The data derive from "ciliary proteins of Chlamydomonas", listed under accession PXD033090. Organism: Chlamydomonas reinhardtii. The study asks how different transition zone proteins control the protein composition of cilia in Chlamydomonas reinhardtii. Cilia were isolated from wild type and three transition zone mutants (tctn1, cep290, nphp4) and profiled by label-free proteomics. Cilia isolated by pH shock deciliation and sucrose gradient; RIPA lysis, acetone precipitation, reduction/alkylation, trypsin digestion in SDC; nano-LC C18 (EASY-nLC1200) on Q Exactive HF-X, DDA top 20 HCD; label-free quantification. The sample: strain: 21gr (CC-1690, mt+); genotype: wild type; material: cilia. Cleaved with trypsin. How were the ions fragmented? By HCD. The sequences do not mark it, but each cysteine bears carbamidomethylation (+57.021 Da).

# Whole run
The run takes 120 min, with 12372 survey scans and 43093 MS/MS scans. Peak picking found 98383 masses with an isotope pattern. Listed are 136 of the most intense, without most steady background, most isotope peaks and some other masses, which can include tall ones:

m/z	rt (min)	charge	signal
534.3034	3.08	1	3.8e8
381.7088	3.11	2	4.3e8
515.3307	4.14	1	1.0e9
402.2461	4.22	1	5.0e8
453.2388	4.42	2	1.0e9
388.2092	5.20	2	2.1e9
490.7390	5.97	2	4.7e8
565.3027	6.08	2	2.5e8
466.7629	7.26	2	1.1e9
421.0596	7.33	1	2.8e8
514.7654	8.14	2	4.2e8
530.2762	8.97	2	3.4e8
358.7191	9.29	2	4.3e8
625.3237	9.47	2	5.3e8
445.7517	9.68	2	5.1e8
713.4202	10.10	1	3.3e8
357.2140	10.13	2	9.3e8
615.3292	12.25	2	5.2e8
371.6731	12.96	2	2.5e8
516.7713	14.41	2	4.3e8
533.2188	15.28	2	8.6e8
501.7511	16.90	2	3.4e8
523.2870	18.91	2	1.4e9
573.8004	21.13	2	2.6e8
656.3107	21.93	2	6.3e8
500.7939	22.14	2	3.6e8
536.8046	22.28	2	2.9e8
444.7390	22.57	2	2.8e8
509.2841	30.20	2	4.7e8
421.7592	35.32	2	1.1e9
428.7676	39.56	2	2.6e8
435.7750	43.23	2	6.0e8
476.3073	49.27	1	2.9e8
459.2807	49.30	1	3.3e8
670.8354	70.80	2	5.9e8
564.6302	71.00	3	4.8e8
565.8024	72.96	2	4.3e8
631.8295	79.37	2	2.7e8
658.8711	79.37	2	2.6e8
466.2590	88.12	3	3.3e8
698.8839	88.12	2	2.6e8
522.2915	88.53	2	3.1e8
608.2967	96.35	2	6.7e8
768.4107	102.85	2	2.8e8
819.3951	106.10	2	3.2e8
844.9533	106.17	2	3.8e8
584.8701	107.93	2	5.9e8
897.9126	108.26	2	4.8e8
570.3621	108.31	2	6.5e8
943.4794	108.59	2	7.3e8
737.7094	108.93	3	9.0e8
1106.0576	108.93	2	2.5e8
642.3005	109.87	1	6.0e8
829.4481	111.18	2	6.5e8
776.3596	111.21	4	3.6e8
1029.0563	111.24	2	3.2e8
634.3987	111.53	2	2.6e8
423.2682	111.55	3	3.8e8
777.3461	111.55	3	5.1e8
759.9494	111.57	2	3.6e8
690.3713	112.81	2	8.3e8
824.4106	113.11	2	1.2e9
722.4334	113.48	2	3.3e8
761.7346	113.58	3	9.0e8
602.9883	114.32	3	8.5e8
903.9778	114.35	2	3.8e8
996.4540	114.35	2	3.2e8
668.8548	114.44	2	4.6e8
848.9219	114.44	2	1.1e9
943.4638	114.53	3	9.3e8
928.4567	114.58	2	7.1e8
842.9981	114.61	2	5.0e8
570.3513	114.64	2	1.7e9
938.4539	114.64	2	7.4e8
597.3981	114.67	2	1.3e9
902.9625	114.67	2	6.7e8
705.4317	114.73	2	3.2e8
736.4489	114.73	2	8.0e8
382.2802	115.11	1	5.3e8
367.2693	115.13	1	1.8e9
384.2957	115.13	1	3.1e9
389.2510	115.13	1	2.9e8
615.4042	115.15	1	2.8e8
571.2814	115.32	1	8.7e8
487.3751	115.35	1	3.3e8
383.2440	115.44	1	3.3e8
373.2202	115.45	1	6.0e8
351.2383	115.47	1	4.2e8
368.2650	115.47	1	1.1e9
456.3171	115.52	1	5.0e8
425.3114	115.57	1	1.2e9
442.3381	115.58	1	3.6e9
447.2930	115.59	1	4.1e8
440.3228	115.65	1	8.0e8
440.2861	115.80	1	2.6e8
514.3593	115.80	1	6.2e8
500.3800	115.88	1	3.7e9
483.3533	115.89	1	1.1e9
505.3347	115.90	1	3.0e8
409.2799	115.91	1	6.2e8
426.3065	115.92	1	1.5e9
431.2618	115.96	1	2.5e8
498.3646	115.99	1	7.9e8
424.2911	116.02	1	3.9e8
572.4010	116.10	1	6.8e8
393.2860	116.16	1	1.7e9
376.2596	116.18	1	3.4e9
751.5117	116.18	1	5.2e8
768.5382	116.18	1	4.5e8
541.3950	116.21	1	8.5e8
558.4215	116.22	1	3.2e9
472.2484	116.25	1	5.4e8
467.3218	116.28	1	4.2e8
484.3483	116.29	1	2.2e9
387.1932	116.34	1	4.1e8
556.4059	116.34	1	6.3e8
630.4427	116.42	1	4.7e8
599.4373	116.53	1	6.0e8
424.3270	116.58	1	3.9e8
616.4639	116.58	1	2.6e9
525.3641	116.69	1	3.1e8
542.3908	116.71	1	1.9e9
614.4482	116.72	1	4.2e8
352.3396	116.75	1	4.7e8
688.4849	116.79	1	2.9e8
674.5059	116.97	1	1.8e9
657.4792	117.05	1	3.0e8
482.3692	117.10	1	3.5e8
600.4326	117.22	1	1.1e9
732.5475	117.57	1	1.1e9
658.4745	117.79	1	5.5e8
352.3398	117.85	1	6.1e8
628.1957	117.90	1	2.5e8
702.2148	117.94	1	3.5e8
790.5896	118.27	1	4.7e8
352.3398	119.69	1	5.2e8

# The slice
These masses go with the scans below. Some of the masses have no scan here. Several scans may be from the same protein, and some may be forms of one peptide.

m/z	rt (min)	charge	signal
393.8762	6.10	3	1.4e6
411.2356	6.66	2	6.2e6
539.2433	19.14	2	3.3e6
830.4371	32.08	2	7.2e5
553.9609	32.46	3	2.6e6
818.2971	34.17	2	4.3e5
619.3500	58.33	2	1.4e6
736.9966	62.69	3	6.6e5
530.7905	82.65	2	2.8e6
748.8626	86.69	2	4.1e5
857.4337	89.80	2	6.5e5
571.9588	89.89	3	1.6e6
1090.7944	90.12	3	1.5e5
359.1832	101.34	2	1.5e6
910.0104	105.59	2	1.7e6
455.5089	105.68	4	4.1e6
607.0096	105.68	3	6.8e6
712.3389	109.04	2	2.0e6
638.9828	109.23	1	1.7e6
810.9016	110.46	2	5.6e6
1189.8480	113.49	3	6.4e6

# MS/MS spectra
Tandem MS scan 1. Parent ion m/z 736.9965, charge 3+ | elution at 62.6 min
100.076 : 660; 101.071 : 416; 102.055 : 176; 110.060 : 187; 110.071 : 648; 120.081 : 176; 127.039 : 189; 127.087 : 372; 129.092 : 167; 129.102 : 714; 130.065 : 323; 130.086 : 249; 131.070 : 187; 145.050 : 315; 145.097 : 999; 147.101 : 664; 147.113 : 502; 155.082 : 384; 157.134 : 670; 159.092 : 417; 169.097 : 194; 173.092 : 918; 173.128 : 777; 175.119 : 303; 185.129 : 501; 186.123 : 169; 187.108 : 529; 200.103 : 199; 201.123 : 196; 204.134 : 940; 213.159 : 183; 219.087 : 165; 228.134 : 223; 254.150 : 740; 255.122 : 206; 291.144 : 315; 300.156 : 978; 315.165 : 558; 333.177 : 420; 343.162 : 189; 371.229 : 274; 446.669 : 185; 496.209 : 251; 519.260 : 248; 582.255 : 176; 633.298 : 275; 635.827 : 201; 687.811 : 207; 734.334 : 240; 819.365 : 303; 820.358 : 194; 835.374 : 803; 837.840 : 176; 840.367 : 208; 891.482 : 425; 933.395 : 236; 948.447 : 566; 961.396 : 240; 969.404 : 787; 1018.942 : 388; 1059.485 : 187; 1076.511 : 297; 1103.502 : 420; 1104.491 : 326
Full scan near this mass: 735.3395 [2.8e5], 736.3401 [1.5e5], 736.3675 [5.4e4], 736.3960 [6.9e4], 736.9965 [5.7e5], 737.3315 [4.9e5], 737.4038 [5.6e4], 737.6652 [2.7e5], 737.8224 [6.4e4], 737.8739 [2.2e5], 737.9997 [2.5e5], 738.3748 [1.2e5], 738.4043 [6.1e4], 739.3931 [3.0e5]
Suggested sequence: ATVSGDHWDHGLNGENWEGK (prob. 99%)
From: Carbonic anhydrase 1 (CAH1, P20507)
What each peak is: y1 (147.113), y2 (204.134), y3 (333.177), y4 (519.260), y5 (633.298), y7 (819.365), y8 (933.395), y10 (1103.502), y18 2+ (1018.942), b2 (173.092), b9 (969.404), y1-H2O (129.102), y1-NH3 (130.086), y2-H2O (186.123), y2-NH3 (187.108), y3-H2O (315.165), b2-H2O (155.082), b3-H2O (254.150), a2 (145.097), int. TV-CO (173.128), int. TV (201.123), int. LN (228.134), immonium E (102.055), immonium H (110.071), immonium W (159.092)

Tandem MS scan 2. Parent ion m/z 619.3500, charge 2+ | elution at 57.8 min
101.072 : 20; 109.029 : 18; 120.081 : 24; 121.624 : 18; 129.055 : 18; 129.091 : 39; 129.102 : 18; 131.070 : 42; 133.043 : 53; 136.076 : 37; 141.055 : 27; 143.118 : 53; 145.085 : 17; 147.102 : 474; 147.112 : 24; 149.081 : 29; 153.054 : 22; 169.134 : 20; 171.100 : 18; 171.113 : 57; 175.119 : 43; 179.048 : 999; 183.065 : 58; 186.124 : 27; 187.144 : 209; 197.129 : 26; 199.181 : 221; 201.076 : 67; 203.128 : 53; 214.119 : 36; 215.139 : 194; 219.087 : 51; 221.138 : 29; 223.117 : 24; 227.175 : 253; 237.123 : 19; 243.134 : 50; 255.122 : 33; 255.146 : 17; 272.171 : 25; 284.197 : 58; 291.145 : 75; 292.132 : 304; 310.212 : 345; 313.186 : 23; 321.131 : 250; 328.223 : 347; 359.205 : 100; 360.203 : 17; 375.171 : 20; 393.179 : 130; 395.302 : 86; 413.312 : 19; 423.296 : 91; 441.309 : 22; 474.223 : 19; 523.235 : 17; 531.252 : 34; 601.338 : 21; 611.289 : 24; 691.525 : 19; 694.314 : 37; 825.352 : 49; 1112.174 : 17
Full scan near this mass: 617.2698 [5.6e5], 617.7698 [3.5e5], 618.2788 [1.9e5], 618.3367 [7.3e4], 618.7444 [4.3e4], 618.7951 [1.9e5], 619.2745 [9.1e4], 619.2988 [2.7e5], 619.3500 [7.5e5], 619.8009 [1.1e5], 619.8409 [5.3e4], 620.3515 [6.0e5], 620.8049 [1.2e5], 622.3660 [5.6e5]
Suggested sequence: not identified

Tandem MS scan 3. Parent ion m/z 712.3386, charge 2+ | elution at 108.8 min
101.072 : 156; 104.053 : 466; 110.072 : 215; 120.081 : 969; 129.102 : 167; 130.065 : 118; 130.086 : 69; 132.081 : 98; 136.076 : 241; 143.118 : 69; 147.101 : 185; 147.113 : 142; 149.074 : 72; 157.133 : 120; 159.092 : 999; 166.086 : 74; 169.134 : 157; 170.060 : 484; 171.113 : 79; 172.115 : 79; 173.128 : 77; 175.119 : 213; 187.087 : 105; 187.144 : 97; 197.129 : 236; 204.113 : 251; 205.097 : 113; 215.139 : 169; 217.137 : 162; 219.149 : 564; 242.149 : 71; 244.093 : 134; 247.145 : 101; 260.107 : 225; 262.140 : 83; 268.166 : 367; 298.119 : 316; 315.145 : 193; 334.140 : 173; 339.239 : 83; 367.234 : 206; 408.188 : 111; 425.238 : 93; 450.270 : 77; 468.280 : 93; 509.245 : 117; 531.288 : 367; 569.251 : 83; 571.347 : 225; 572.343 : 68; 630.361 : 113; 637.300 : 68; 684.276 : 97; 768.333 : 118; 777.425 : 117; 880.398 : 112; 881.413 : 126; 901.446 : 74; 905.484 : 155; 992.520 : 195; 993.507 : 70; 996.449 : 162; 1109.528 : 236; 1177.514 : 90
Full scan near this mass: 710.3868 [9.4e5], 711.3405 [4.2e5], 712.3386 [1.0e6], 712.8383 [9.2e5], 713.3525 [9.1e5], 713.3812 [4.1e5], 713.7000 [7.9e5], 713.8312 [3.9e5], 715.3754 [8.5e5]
Suggested sequence: WQLDLMQTCTK (prob. 99%)
From: Uncharacterized protein (CHLRE_17g727400v5, A0A2K3CQQ5)
What each peak is: y1 (147.113), y3 (408.188), y4 (509.245), y5 (637.300), y6 (768.333), y7 (881.413), y8 (996.449), y9 (1109.528), b2 (315.145), y1-H2O (129.102), y1-NH3 (130.086), b2-NH3 (298.119), immonium Q (101.072), immonium M (104.053), immonium W (159.092)

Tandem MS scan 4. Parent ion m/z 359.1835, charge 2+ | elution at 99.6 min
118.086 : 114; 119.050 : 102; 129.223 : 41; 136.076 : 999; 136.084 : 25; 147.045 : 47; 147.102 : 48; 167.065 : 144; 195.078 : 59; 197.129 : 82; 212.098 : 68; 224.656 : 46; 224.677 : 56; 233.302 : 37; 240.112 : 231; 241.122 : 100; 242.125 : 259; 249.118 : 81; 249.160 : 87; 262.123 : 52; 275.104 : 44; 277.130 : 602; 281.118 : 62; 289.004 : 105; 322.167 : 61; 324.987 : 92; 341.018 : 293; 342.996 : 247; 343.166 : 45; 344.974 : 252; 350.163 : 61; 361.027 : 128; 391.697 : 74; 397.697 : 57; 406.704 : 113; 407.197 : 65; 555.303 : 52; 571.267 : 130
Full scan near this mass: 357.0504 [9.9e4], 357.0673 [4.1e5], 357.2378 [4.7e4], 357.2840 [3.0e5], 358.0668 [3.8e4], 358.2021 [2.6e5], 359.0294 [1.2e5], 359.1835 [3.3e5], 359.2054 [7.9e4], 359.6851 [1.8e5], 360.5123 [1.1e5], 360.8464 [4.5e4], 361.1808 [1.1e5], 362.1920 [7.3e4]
Suggested sequence: not identified

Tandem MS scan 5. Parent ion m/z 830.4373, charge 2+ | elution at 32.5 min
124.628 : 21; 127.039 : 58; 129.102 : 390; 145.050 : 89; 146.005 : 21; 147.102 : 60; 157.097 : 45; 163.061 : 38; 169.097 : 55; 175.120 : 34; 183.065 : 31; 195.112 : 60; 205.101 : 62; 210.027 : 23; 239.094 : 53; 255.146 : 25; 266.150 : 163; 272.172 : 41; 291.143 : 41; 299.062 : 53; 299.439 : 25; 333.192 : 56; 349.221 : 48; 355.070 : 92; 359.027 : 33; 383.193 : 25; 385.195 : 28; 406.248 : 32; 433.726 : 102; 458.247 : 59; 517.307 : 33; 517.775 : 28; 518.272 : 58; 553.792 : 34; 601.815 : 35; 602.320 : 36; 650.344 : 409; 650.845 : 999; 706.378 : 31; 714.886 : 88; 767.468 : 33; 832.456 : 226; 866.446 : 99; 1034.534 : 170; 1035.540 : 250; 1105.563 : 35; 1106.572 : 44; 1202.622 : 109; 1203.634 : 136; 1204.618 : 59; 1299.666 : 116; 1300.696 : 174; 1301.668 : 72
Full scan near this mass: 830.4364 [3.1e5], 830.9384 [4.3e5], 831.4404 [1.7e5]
Suggested sequence: TMKPPAPAPPNASQPR (prob. 90%)
From: Cilia- and flagella-associated protein 58 central coiled coil domain-containing protein (CHLRE_13g584400v5, A8HUA7)
What each peak is: y1 (175.120), y2 (272.172), y8 (866.446), y8 2+ (433.726), y10 (1034.534), y10 2+ (517.775), y11 (1105.563), y12 (1202.622), y12 2+ (601.815), y13 (1299.666), y13 2+ (650.344), b4 (458.247), y2-NH3 (255.146), a2 (205.101), a3 (333.192), int. PPA (266.150), y12 2+ isotope (602.320), y11 isotope (1106.572), y12 isotope (1203.634)

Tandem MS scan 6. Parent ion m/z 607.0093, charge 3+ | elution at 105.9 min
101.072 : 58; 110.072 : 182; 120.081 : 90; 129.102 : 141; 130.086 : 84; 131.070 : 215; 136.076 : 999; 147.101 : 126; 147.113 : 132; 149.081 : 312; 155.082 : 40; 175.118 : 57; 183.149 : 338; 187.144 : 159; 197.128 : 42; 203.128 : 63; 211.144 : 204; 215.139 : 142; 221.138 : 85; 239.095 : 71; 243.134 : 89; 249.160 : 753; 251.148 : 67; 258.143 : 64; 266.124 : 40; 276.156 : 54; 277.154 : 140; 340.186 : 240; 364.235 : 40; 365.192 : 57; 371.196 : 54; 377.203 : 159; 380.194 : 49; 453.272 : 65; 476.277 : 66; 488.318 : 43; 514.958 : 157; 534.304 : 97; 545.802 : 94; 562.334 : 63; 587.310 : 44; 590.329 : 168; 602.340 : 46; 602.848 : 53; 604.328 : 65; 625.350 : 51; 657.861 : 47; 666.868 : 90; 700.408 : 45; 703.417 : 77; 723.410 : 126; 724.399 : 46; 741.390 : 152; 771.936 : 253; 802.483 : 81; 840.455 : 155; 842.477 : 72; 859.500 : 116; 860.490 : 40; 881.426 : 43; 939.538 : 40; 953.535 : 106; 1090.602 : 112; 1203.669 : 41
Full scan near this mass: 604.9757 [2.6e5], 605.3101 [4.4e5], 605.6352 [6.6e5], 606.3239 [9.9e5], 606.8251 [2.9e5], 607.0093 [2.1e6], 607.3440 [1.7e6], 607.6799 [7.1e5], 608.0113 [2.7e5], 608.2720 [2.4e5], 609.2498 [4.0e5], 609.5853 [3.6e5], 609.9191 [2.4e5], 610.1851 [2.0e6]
Suggested sequence: IYPLELHIVHQVTEK (prob. 99%)
From: Carbonic anhydrase 1 (CAH1, P20507)
What each peak is: y1 (147.113), y2 (276.156), y3 (377.203), y4 (476.277), y5 (604.328), y6 (741.390), y6 2+ (371.196), y7 (840.455), y8 (953.535), y9 (1090.602), y9 2+ (545.802), y10 (1203.669), y10 2+ (602.340), y11 2+ (666.868), y12 2+ (723.410), y13 2+ (771.936), y13 3+ (514.958), b2 (277.154), y1-H2O (129.102), y1-NH3 (130.086), y2-H2O (258.143), y5-NH3 (587.310), y11-H2O 2+ (657.861), a2 (249.160), int. PL-CO (183.149), int. PL (211.144), int. LE-CO (215.139), int. LE (243.134), int. LH (251.148), int. HQ (266.124), int. PLE (340.186), int. LHI (364.235), int. VHQ (365.192), int. ELH (380.194), int. PLEL (453.272), int. PLELH (590.329), int. PLELHI (703.417), immonium Q (101.072), immonium H (110.072), immonium Y (136.076)

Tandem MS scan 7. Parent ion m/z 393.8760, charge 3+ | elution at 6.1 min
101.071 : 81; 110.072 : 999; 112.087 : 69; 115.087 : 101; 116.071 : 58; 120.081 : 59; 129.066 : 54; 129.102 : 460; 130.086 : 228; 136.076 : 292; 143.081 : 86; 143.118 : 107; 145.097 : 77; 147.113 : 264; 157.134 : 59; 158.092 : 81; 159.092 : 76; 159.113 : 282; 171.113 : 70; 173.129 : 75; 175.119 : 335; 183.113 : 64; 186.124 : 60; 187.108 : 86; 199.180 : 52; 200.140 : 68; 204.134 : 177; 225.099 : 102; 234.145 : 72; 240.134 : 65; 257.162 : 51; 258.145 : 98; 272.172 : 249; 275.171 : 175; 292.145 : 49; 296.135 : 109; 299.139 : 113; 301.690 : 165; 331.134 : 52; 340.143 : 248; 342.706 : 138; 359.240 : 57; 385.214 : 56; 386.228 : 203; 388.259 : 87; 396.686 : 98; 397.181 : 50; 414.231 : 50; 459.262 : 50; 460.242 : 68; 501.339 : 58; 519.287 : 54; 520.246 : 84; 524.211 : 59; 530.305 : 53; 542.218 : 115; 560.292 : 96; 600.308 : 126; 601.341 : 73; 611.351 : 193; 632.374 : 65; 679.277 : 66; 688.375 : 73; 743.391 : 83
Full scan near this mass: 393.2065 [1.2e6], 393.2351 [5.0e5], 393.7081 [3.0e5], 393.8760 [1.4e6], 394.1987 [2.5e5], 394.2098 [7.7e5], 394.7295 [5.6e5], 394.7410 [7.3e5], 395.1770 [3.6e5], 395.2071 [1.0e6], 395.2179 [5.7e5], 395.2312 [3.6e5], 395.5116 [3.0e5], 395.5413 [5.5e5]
Suggested sequence: HSTSEHLLAGK (prob. 99%)
From: Carbonic anhydrase 1 (CAH1, P20507) (or a close relative)
What each peak is: y1 (147.113), y2 (204.134), y3 (275.171), y4 (388.259), y5 (501.339), b2 (225.099), b5 (542.218), b6 (679.277), b6 2+ (340.143), b7 2+ (396.686), y1-H2O (129.102), y1-NH3 (130.086), y2-H2O (186.124), y2-NH3 (187.108), y3-H2O (257.162), y3-NH3 (258.145), b5-H2O (524.211), b6-H2O 2+ (331.134), immonium H (110.072)

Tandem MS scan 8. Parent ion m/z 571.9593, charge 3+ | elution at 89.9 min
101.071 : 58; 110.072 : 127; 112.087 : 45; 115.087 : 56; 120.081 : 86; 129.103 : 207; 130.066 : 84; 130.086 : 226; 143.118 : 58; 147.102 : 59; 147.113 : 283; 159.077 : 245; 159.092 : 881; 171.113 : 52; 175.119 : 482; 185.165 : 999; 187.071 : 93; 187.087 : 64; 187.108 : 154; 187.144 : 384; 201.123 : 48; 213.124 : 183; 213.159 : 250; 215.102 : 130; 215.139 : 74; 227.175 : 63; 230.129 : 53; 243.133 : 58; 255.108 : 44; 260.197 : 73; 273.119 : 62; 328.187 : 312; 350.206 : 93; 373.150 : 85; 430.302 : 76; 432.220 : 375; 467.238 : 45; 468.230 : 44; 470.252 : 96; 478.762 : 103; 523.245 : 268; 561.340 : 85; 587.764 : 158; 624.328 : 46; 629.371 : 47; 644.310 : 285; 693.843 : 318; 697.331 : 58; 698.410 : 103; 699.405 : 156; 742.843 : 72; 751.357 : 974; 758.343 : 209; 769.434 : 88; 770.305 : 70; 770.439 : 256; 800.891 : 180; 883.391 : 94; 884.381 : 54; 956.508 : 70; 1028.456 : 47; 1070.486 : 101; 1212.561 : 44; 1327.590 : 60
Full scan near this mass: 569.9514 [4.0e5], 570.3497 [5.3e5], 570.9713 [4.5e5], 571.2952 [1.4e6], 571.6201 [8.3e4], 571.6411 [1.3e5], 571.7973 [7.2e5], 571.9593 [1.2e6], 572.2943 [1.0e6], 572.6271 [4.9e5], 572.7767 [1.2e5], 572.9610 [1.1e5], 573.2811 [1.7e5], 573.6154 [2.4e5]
Suggested sequence: IVDVLEMRPNDAADR (prob. 99%)
From: Carbonic anhydrase 1 (CAH1, P20507)
What each peak is: y1 (175.119), y4 (432.220), y7 (758.343), y9 2+ (523.245), y10 2+ (587.764), y11 2+ (644.310), y12 2+ (693.843), y13 2+ (751.357), y14 2+ (800.891), b2 (213.159), b3 (328.187), b8 2+ (478.762), y2-NH3 (273.119), y9-NH3 (1028.456), y13-NH3 2+ (742.843), b8-NH3 2+ (470.252), a2 (185.165), int. DA-CO (159.077), int. DA (187.071), int. VD-CO (187.108), int. VD (215.102), int. LE-CO (215.139), int. LE (243.133), immonium R-NH3 (112.087)

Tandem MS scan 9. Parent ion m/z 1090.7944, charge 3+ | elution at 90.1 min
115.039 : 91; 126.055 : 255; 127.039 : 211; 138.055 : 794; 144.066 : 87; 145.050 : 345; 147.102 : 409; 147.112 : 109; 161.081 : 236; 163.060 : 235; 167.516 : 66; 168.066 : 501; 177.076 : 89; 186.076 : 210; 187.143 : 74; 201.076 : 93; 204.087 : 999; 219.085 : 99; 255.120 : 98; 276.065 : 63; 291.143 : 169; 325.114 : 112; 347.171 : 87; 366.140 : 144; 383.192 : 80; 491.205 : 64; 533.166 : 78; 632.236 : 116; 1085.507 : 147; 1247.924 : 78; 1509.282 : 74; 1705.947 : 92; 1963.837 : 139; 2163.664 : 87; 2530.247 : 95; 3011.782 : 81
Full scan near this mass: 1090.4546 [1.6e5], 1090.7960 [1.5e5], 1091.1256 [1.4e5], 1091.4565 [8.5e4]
Suggested sequence: unidentified

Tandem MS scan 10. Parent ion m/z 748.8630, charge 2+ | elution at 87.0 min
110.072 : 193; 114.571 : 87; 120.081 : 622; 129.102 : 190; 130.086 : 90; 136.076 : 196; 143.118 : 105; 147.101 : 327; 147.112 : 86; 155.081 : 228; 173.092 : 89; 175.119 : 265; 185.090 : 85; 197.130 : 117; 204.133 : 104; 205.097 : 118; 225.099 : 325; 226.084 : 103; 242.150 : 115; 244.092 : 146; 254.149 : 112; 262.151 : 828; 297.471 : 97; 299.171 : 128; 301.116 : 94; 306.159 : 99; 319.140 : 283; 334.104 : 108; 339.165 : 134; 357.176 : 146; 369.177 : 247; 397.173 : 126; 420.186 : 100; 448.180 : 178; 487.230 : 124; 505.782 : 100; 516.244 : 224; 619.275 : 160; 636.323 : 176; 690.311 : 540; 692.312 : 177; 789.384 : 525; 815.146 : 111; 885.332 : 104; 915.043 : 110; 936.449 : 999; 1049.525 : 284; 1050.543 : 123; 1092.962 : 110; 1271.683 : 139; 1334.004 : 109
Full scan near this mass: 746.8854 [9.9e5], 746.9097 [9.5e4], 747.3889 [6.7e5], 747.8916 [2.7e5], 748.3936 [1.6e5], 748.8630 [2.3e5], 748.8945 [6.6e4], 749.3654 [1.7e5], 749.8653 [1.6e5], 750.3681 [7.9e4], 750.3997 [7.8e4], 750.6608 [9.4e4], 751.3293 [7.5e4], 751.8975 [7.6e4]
Suggested sequence: FGNELFVANAGDSR (prob. 99%)
From: protein-serine/threonine phosphatase (CHLRE_09g410600v5, A8J4N7)
What each peak is: y1 (175.119), y2 (262.151), y6 (619.275), y7 (690.311), y8 (789.384), y9 (936.449), y10 (1049.525), b2 (205.097), b3 (319.140), b4 (448.180), y5-H2O (487.230), a4 (420.186), int. NE (244.092), int. GNE (301.116), int. NEL-H2O (339.165), int. NEL (357.176), immonium F (120.081)

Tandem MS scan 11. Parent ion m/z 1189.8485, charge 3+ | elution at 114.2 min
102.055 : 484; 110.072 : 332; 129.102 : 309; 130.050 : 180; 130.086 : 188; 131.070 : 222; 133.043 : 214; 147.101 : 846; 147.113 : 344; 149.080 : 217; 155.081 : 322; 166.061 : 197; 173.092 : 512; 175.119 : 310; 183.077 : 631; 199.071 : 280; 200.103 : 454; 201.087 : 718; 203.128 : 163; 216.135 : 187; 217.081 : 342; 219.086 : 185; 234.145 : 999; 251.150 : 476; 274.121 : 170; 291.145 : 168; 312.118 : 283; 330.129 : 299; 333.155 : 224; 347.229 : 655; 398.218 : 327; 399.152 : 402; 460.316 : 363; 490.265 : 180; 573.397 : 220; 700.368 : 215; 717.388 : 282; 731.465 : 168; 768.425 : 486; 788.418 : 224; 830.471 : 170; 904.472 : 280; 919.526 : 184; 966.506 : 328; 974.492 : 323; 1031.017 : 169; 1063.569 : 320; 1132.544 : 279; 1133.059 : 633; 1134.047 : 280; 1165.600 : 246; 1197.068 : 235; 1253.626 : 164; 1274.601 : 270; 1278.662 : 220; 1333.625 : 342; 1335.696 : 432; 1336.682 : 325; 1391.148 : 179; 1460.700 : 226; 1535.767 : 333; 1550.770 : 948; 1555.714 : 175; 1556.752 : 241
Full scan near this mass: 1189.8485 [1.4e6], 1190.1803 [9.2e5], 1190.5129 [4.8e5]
Suggested sequence: no reliable match

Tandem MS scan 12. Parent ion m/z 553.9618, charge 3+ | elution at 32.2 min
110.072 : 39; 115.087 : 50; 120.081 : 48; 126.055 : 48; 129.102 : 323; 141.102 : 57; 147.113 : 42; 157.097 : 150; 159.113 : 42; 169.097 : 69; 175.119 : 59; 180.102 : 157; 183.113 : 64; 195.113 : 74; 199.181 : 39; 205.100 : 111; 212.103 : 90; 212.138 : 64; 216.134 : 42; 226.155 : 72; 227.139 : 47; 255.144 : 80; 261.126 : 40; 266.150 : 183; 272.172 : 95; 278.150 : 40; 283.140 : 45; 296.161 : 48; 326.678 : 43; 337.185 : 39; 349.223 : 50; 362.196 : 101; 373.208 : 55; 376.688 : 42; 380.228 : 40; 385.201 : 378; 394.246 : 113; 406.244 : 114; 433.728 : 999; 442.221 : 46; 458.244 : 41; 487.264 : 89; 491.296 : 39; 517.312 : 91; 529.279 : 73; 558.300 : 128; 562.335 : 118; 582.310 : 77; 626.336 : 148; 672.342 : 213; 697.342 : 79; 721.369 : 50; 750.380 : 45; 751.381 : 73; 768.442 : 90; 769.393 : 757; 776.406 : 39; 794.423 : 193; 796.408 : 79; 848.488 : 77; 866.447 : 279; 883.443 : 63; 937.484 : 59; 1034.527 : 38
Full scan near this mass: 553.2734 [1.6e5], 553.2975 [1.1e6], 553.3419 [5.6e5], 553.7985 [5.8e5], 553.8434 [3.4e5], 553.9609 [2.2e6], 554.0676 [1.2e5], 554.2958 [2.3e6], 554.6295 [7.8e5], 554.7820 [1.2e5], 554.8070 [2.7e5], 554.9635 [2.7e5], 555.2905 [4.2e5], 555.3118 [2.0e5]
The same neutral mass as scan 5, at another charge and at about the same time. Shared peaks include scan 5's b4, y1, y2, y8, y8 2+ and y10.
Suggested sequence: TMKPPAPAPPNASQPR (prob. 99%)
From: Cilia- and flagella-associated protein 58 central coiled coil domain-containing protein (CHLRE_13g584400v5, A8HUA7)
What each peak is: y1 (175.119), y2 (272.172), y4 (487.264), y5 (558.300), y6 (672.342), y7 (769.393), y7 2+ (385.201), y8 (866.447), y8 2+ (433.728), y9 (937.484), y10 (1034.527), b4 (458.244), b5 2+ (278.150), b6 (626.336), b7 2+ (362.196), b8 (794.423), y2-NH3 (255.144), y7-H2O (751.381), y7-NH3 2+ (376.688), b8-H2O (776.406), a2 (205.100), int. PA-CO (141.102), int. PA (169.097), int. PP (195.113), int. PN (212.103), int. KP (226.155), int. PPA (266.150), int. PNA (283.140), int. PAPA (337.185), int. KPPA (394.246)

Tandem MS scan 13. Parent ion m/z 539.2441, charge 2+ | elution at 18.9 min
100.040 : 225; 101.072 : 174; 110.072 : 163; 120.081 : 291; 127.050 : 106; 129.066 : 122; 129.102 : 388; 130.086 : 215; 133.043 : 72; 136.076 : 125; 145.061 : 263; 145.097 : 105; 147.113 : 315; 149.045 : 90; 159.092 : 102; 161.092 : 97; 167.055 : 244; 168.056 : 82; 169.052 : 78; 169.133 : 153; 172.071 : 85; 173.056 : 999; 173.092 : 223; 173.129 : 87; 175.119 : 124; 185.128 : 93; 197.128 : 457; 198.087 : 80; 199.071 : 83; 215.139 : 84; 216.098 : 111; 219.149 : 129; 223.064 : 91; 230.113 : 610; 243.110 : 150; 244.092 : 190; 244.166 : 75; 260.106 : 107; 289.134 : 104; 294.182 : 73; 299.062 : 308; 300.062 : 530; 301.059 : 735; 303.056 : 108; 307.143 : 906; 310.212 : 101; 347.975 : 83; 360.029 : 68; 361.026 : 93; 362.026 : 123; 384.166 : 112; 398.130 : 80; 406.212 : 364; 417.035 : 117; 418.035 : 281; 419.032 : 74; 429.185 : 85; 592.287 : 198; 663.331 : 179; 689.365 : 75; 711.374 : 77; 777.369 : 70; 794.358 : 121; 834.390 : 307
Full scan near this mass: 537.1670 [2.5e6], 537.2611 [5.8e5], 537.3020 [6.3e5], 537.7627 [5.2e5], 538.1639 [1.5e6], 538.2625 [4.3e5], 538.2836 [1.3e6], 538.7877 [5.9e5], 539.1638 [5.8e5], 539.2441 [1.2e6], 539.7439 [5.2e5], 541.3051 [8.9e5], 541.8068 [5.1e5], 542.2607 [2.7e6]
Suggested sequence: DGAGNAWVCK (prob. 99%)
From: Carbonic anhydrase 1 (CAH1, P20507)
What each peak is: y1 (147.113), y2 (307.143), y3 (406.212), y4 (592.287), y5 (663.331), y6 (777.369), y7 (834.390), b2 (173.056), b3 (244.092), y1-H2O (129.102), y1-NH3 (130.086), y2-H2O (289.134), b5-NH3 (398.130), a2 (145.061), a3 (216.098), int. AGN (243.110), int. GNAW (429.185), immonium C(cam) (133.043), immonium W (159.092)

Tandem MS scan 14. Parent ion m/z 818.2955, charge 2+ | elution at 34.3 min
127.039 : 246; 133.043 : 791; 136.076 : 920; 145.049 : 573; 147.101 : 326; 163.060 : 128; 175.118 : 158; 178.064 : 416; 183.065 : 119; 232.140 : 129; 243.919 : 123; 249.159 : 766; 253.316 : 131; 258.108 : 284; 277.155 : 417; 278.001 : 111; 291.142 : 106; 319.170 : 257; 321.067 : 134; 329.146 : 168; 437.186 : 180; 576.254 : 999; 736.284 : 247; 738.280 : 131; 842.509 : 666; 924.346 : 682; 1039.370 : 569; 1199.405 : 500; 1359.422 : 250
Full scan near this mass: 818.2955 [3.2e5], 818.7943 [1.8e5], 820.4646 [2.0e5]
Suggested sequence: YLCCN[Deamidated]GMCPCSGR (prob. 99%)
From: Uncharacterized protein (CHLRE_17g727400v5, A0A2K3CQQ5)
What each peak is: y1 (175.118), y2 (232.140), y3 (319.170), y5 (576.254), y6 (736.284), y8 (924.346), y9 (1039.370), y10 (1199.405), y11 (1359.422), b2 (277.155), b3 (437.186), a2 (249.159), int. CC (321.067), immonium C(cam) (133.043), immonium Y (136.076)

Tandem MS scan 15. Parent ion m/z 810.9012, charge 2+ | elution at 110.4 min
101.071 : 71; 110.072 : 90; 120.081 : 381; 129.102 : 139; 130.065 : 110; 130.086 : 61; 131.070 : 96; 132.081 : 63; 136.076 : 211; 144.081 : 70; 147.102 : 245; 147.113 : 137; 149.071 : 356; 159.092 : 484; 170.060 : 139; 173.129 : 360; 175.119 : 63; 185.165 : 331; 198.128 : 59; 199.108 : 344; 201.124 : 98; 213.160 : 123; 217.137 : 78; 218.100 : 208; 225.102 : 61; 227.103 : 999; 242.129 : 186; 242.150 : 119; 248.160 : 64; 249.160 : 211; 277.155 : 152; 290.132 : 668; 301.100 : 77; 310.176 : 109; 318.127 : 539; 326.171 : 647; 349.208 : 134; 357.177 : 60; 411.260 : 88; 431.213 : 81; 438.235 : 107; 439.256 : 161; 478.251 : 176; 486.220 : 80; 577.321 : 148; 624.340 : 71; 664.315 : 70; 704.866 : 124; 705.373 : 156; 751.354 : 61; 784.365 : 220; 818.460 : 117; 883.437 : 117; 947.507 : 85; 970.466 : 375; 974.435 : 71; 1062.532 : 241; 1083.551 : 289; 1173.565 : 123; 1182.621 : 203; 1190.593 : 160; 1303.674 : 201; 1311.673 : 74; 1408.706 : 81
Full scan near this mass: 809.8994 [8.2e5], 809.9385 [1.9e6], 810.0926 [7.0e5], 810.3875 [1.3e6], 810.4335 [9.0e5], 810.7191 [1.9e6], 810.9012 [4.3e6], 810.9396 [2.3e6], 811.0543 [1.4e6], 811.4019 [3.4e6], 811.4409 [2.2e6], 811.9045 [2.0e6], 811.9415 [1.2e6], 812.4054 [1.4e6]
Suggested sequence: WMIQDELQVETTK (prob. 99%)
From: Uncharacterized protein (CHLRE_17g727400v5, A0A2K3CQQ5)
What each peak is: y1 (147.113), y2 (248.160), y3 (349.208), y4 (478.251), y5 (577.321), y6 (705.373), y7 (818.460), y8 (947.507), y9 (1062.532), y10 (1190.593), y11 (1303.674), b2 (318.127), b3 (431.213), y1-H2O (129.102), y1-NH3 (130.086), y10-NH3 (1173.565), a2 (290.132), int. IQD (357.177), int. IQDE (486.220), immonium Q (101.071), immonium W (159.092)
Likely co-fragmented peptide: LVPEVLSVCSVQYK/2 at m/z 810.94, with b2 (213.160), y2 (310.176), y3 (438.235), b4 (439.256), y5 (624.340), y6 (784.365), y7 (883.437), y8 (970.466), y9 (1083.551), y10 (1182.621), y12 (1408.706)

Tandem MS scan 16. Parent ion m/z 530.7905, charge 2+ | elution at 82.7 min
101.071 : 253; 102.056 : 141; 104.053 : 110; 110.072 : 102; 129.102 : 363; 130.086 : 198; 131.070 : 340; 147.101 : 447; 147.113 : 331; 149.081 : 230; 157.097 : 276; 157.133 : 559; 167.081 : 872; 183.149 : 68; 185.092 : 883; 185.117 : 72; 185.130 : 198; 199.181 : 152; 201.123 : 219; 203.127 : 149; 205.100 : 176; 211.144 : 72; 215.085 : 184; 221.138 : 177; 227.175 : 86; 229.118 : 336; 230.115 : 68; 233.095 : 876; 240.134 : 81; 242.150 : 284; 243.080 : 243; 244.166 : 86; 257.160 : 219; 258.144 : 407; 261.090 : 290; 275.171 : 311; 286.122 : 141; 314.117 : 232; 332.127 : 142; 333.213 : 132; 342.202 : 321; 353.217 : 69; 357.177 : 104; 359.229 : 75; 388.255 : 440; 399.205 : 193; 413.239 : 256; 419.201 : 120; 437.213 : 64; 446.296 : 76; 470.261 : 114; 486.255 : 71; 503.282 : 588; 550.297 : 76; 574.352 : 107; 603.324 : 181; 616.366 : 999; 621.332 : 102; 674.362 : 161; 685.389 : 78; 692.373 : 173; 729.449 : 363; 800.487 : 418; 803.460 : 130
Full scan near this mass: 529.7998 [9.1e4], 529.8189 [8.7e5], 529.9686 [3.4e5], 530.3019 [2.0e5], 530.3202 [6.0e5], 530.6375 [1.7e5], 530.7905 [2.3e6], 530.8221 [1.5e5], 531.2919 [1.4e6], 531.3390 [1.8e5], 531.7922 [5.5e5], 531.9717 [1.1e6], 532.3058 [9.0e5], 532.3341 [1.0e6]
Suggested sequence: EMAIIDLQK (prob. 99%)
From: Cilia- and flagella-associated protein 58 central coiled coil domain-containing protein (CHLRE_13g584400v5, A8HUA7)
What each peak is: y1 (147.113), y2 (275.171), y3 (388.255), y4 (503.282), y5 (616.366), y6 (729.449), y7 (800.487), b2 (261.090), b3 (332.127), y1-H2O (129.102), y1-NH3 (130.086), y2-H2O (257.160), y2-NH3 (258.144), y4-NH3 (486.255), b2-H2O (243.080), b3-H2O (314.117), a1 (102.056), a2 (233.095), int. IID (342.202), int. DLQ (357.177), int. AIID (413.239), int. IDLQ (470.261), immonium Q (101.071), immonium M (104.053)

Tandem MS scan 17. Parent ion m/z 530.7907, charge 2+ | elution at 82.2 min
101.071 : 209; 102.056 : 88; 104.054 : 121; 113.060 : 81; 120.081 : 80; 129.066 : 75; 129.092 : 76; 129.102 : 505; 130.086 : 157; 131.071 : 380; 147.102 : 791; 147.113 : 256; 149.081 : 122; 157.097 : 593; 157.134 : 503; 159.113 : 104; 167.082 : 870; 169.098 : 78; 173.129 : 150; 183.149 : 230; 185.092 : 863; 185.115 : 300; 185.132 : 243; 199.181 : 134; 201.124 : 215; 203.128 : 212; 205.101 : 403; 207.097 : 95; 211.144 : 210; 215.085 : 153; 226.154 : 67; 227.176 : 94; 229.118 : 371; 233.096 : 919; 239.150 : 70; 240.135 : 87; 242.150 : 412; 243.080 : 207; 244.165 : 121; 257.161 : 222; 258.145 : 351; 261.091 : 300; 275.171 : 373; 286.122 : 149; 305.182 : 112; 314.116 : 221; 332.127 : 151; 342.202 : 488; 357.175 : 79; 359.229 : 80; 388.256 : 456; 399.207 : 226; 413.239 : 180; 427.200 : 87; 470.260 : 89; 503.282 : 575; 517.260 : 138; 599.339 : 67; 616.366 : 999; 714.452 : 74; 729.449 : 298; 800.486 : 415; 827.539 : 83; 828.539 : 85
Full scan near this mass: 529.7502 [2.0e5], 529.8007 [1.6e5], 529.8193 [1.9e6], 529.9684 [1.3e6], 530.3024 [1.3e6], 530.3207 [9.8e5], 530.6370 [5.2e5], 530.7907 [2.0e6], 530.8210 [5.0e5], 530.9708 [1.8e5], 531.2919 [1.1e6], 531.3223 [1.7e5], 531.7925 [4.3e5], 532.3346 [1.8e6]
Same precursor as scan 16. Recurring here: scan 16's b3, y1, y2, y3, y4, y5, y6 and y7.
Suggested sequence: EMAIIDLQK (prob. 99%)
From: Cilia- and flagella-associated protein 58 central coiled coil domain-containing protein (CHLRE_13g584400v5, A8HUA7)
What each peak is: y1 (147.113), y2 (275.171), y3 (388.256), y4 (503.282), y5 (616.366), y6 (729.449), y7 (800.486), b2 (261.091), b3 (332.127), y1-H2O (129.102), y1-NH3 (130.086), y2-H2O (257.161), y2-NH3 (258.145), y5-NH3 (599.339), b2-H2O (243.080), b3-H2O (314.116), b4-H2O (427.200), a1 (102.056), a2 (233.096), int. IID (342.202), int. DLQ (357.175), int. AIID (413.239), int. IDLQ (470.260), immonium Q (101.071), immonium M (104.054)

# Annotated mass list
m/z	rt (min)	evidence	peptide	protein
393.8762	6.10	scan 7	HSTSEHLLAGK	CAH1 (or a close relative)
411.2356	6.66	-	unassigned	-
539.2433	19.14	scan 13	DGAGNAWVCK	CAH1
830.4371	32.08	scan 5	TMKPPAPAPPNASQPR	Cilia- and flagella-associated protein 58 central coiled coil domain-containing protein (A8HUA7)
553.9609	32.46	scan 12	TMKPPAPAPPNASQPR	Cilia- and flagella-associated protein 58 central coiled coil domain-containing protein (A8HUA7)
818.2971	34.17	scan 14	YLCCN[Deamidated]GMCPCSGR	Uncharacterized protein (A0A2K3CQQ5)
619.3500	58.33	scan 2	unassigned	-
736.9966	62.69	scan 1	ATVSGDHWDHGLNGENWEGK	CAH1
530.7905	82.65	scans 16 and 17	EMAIIDLQK	Cilia- and flagella-associated protein 58 central coiled coil domain-containing protein (A8HUA7)
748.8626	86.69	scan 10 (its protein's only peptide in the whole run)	FGNELFVANAGDSR	protein-serine/threonine phosphatase (A8J4N7) (rests on one peptide)
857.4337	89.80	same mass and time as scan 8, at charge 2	IVDVLEMRPNDAADR	CAH1
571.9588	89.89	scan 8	IVDVLEMRPNDAADR	CAH1
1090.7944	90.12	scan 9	unassigned	-
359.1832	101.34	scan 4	unassigned	-
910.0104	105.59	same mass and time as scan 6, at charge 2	IYPLELHIVHQVTEK	CAH1
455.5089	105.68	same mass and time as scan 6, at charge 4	IYPLELHIVHQVTEK	CAH1
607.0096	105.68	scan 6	IYPLELHIVHQVTEK	CAH1
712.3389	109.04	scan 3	WQLDLMQTCTK	Uncharacterized protein (A0A2K3CQQ5)
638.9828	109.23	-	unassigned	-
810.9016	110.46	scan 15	WMIQDELQVETTK	Uncharacterized protein (A0A2K3CQQ5)
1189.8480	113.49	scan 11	unassigned	-

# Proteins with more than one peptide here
- Scans 1, 6, 7, 8 and 13: 5 peptides of Carbonic anhydrase 1 (CAH1, P20507). These scans cover residues 33-62, 140-154 and 165-190 of its 377 residues. 1 of the peptides could also come from a close relative.
- Scans 3, 14 and 15: 3 peptides of Uncharacterized protein (CHLRE_17g727400v5, A0A2K3CQQ5). These scans cover residues 21-31, 62-74 and 102-114 of its 267 residues.
- Scans 5, 12, 16 and 17: 2 peptides of Cilia- and flagella-associated protein 58 central coiled coil domain-containing protein (CHLRE_13g584400v5, A8HUA7). These scans cover residues 470-478 and 843-858 of its 868 residues.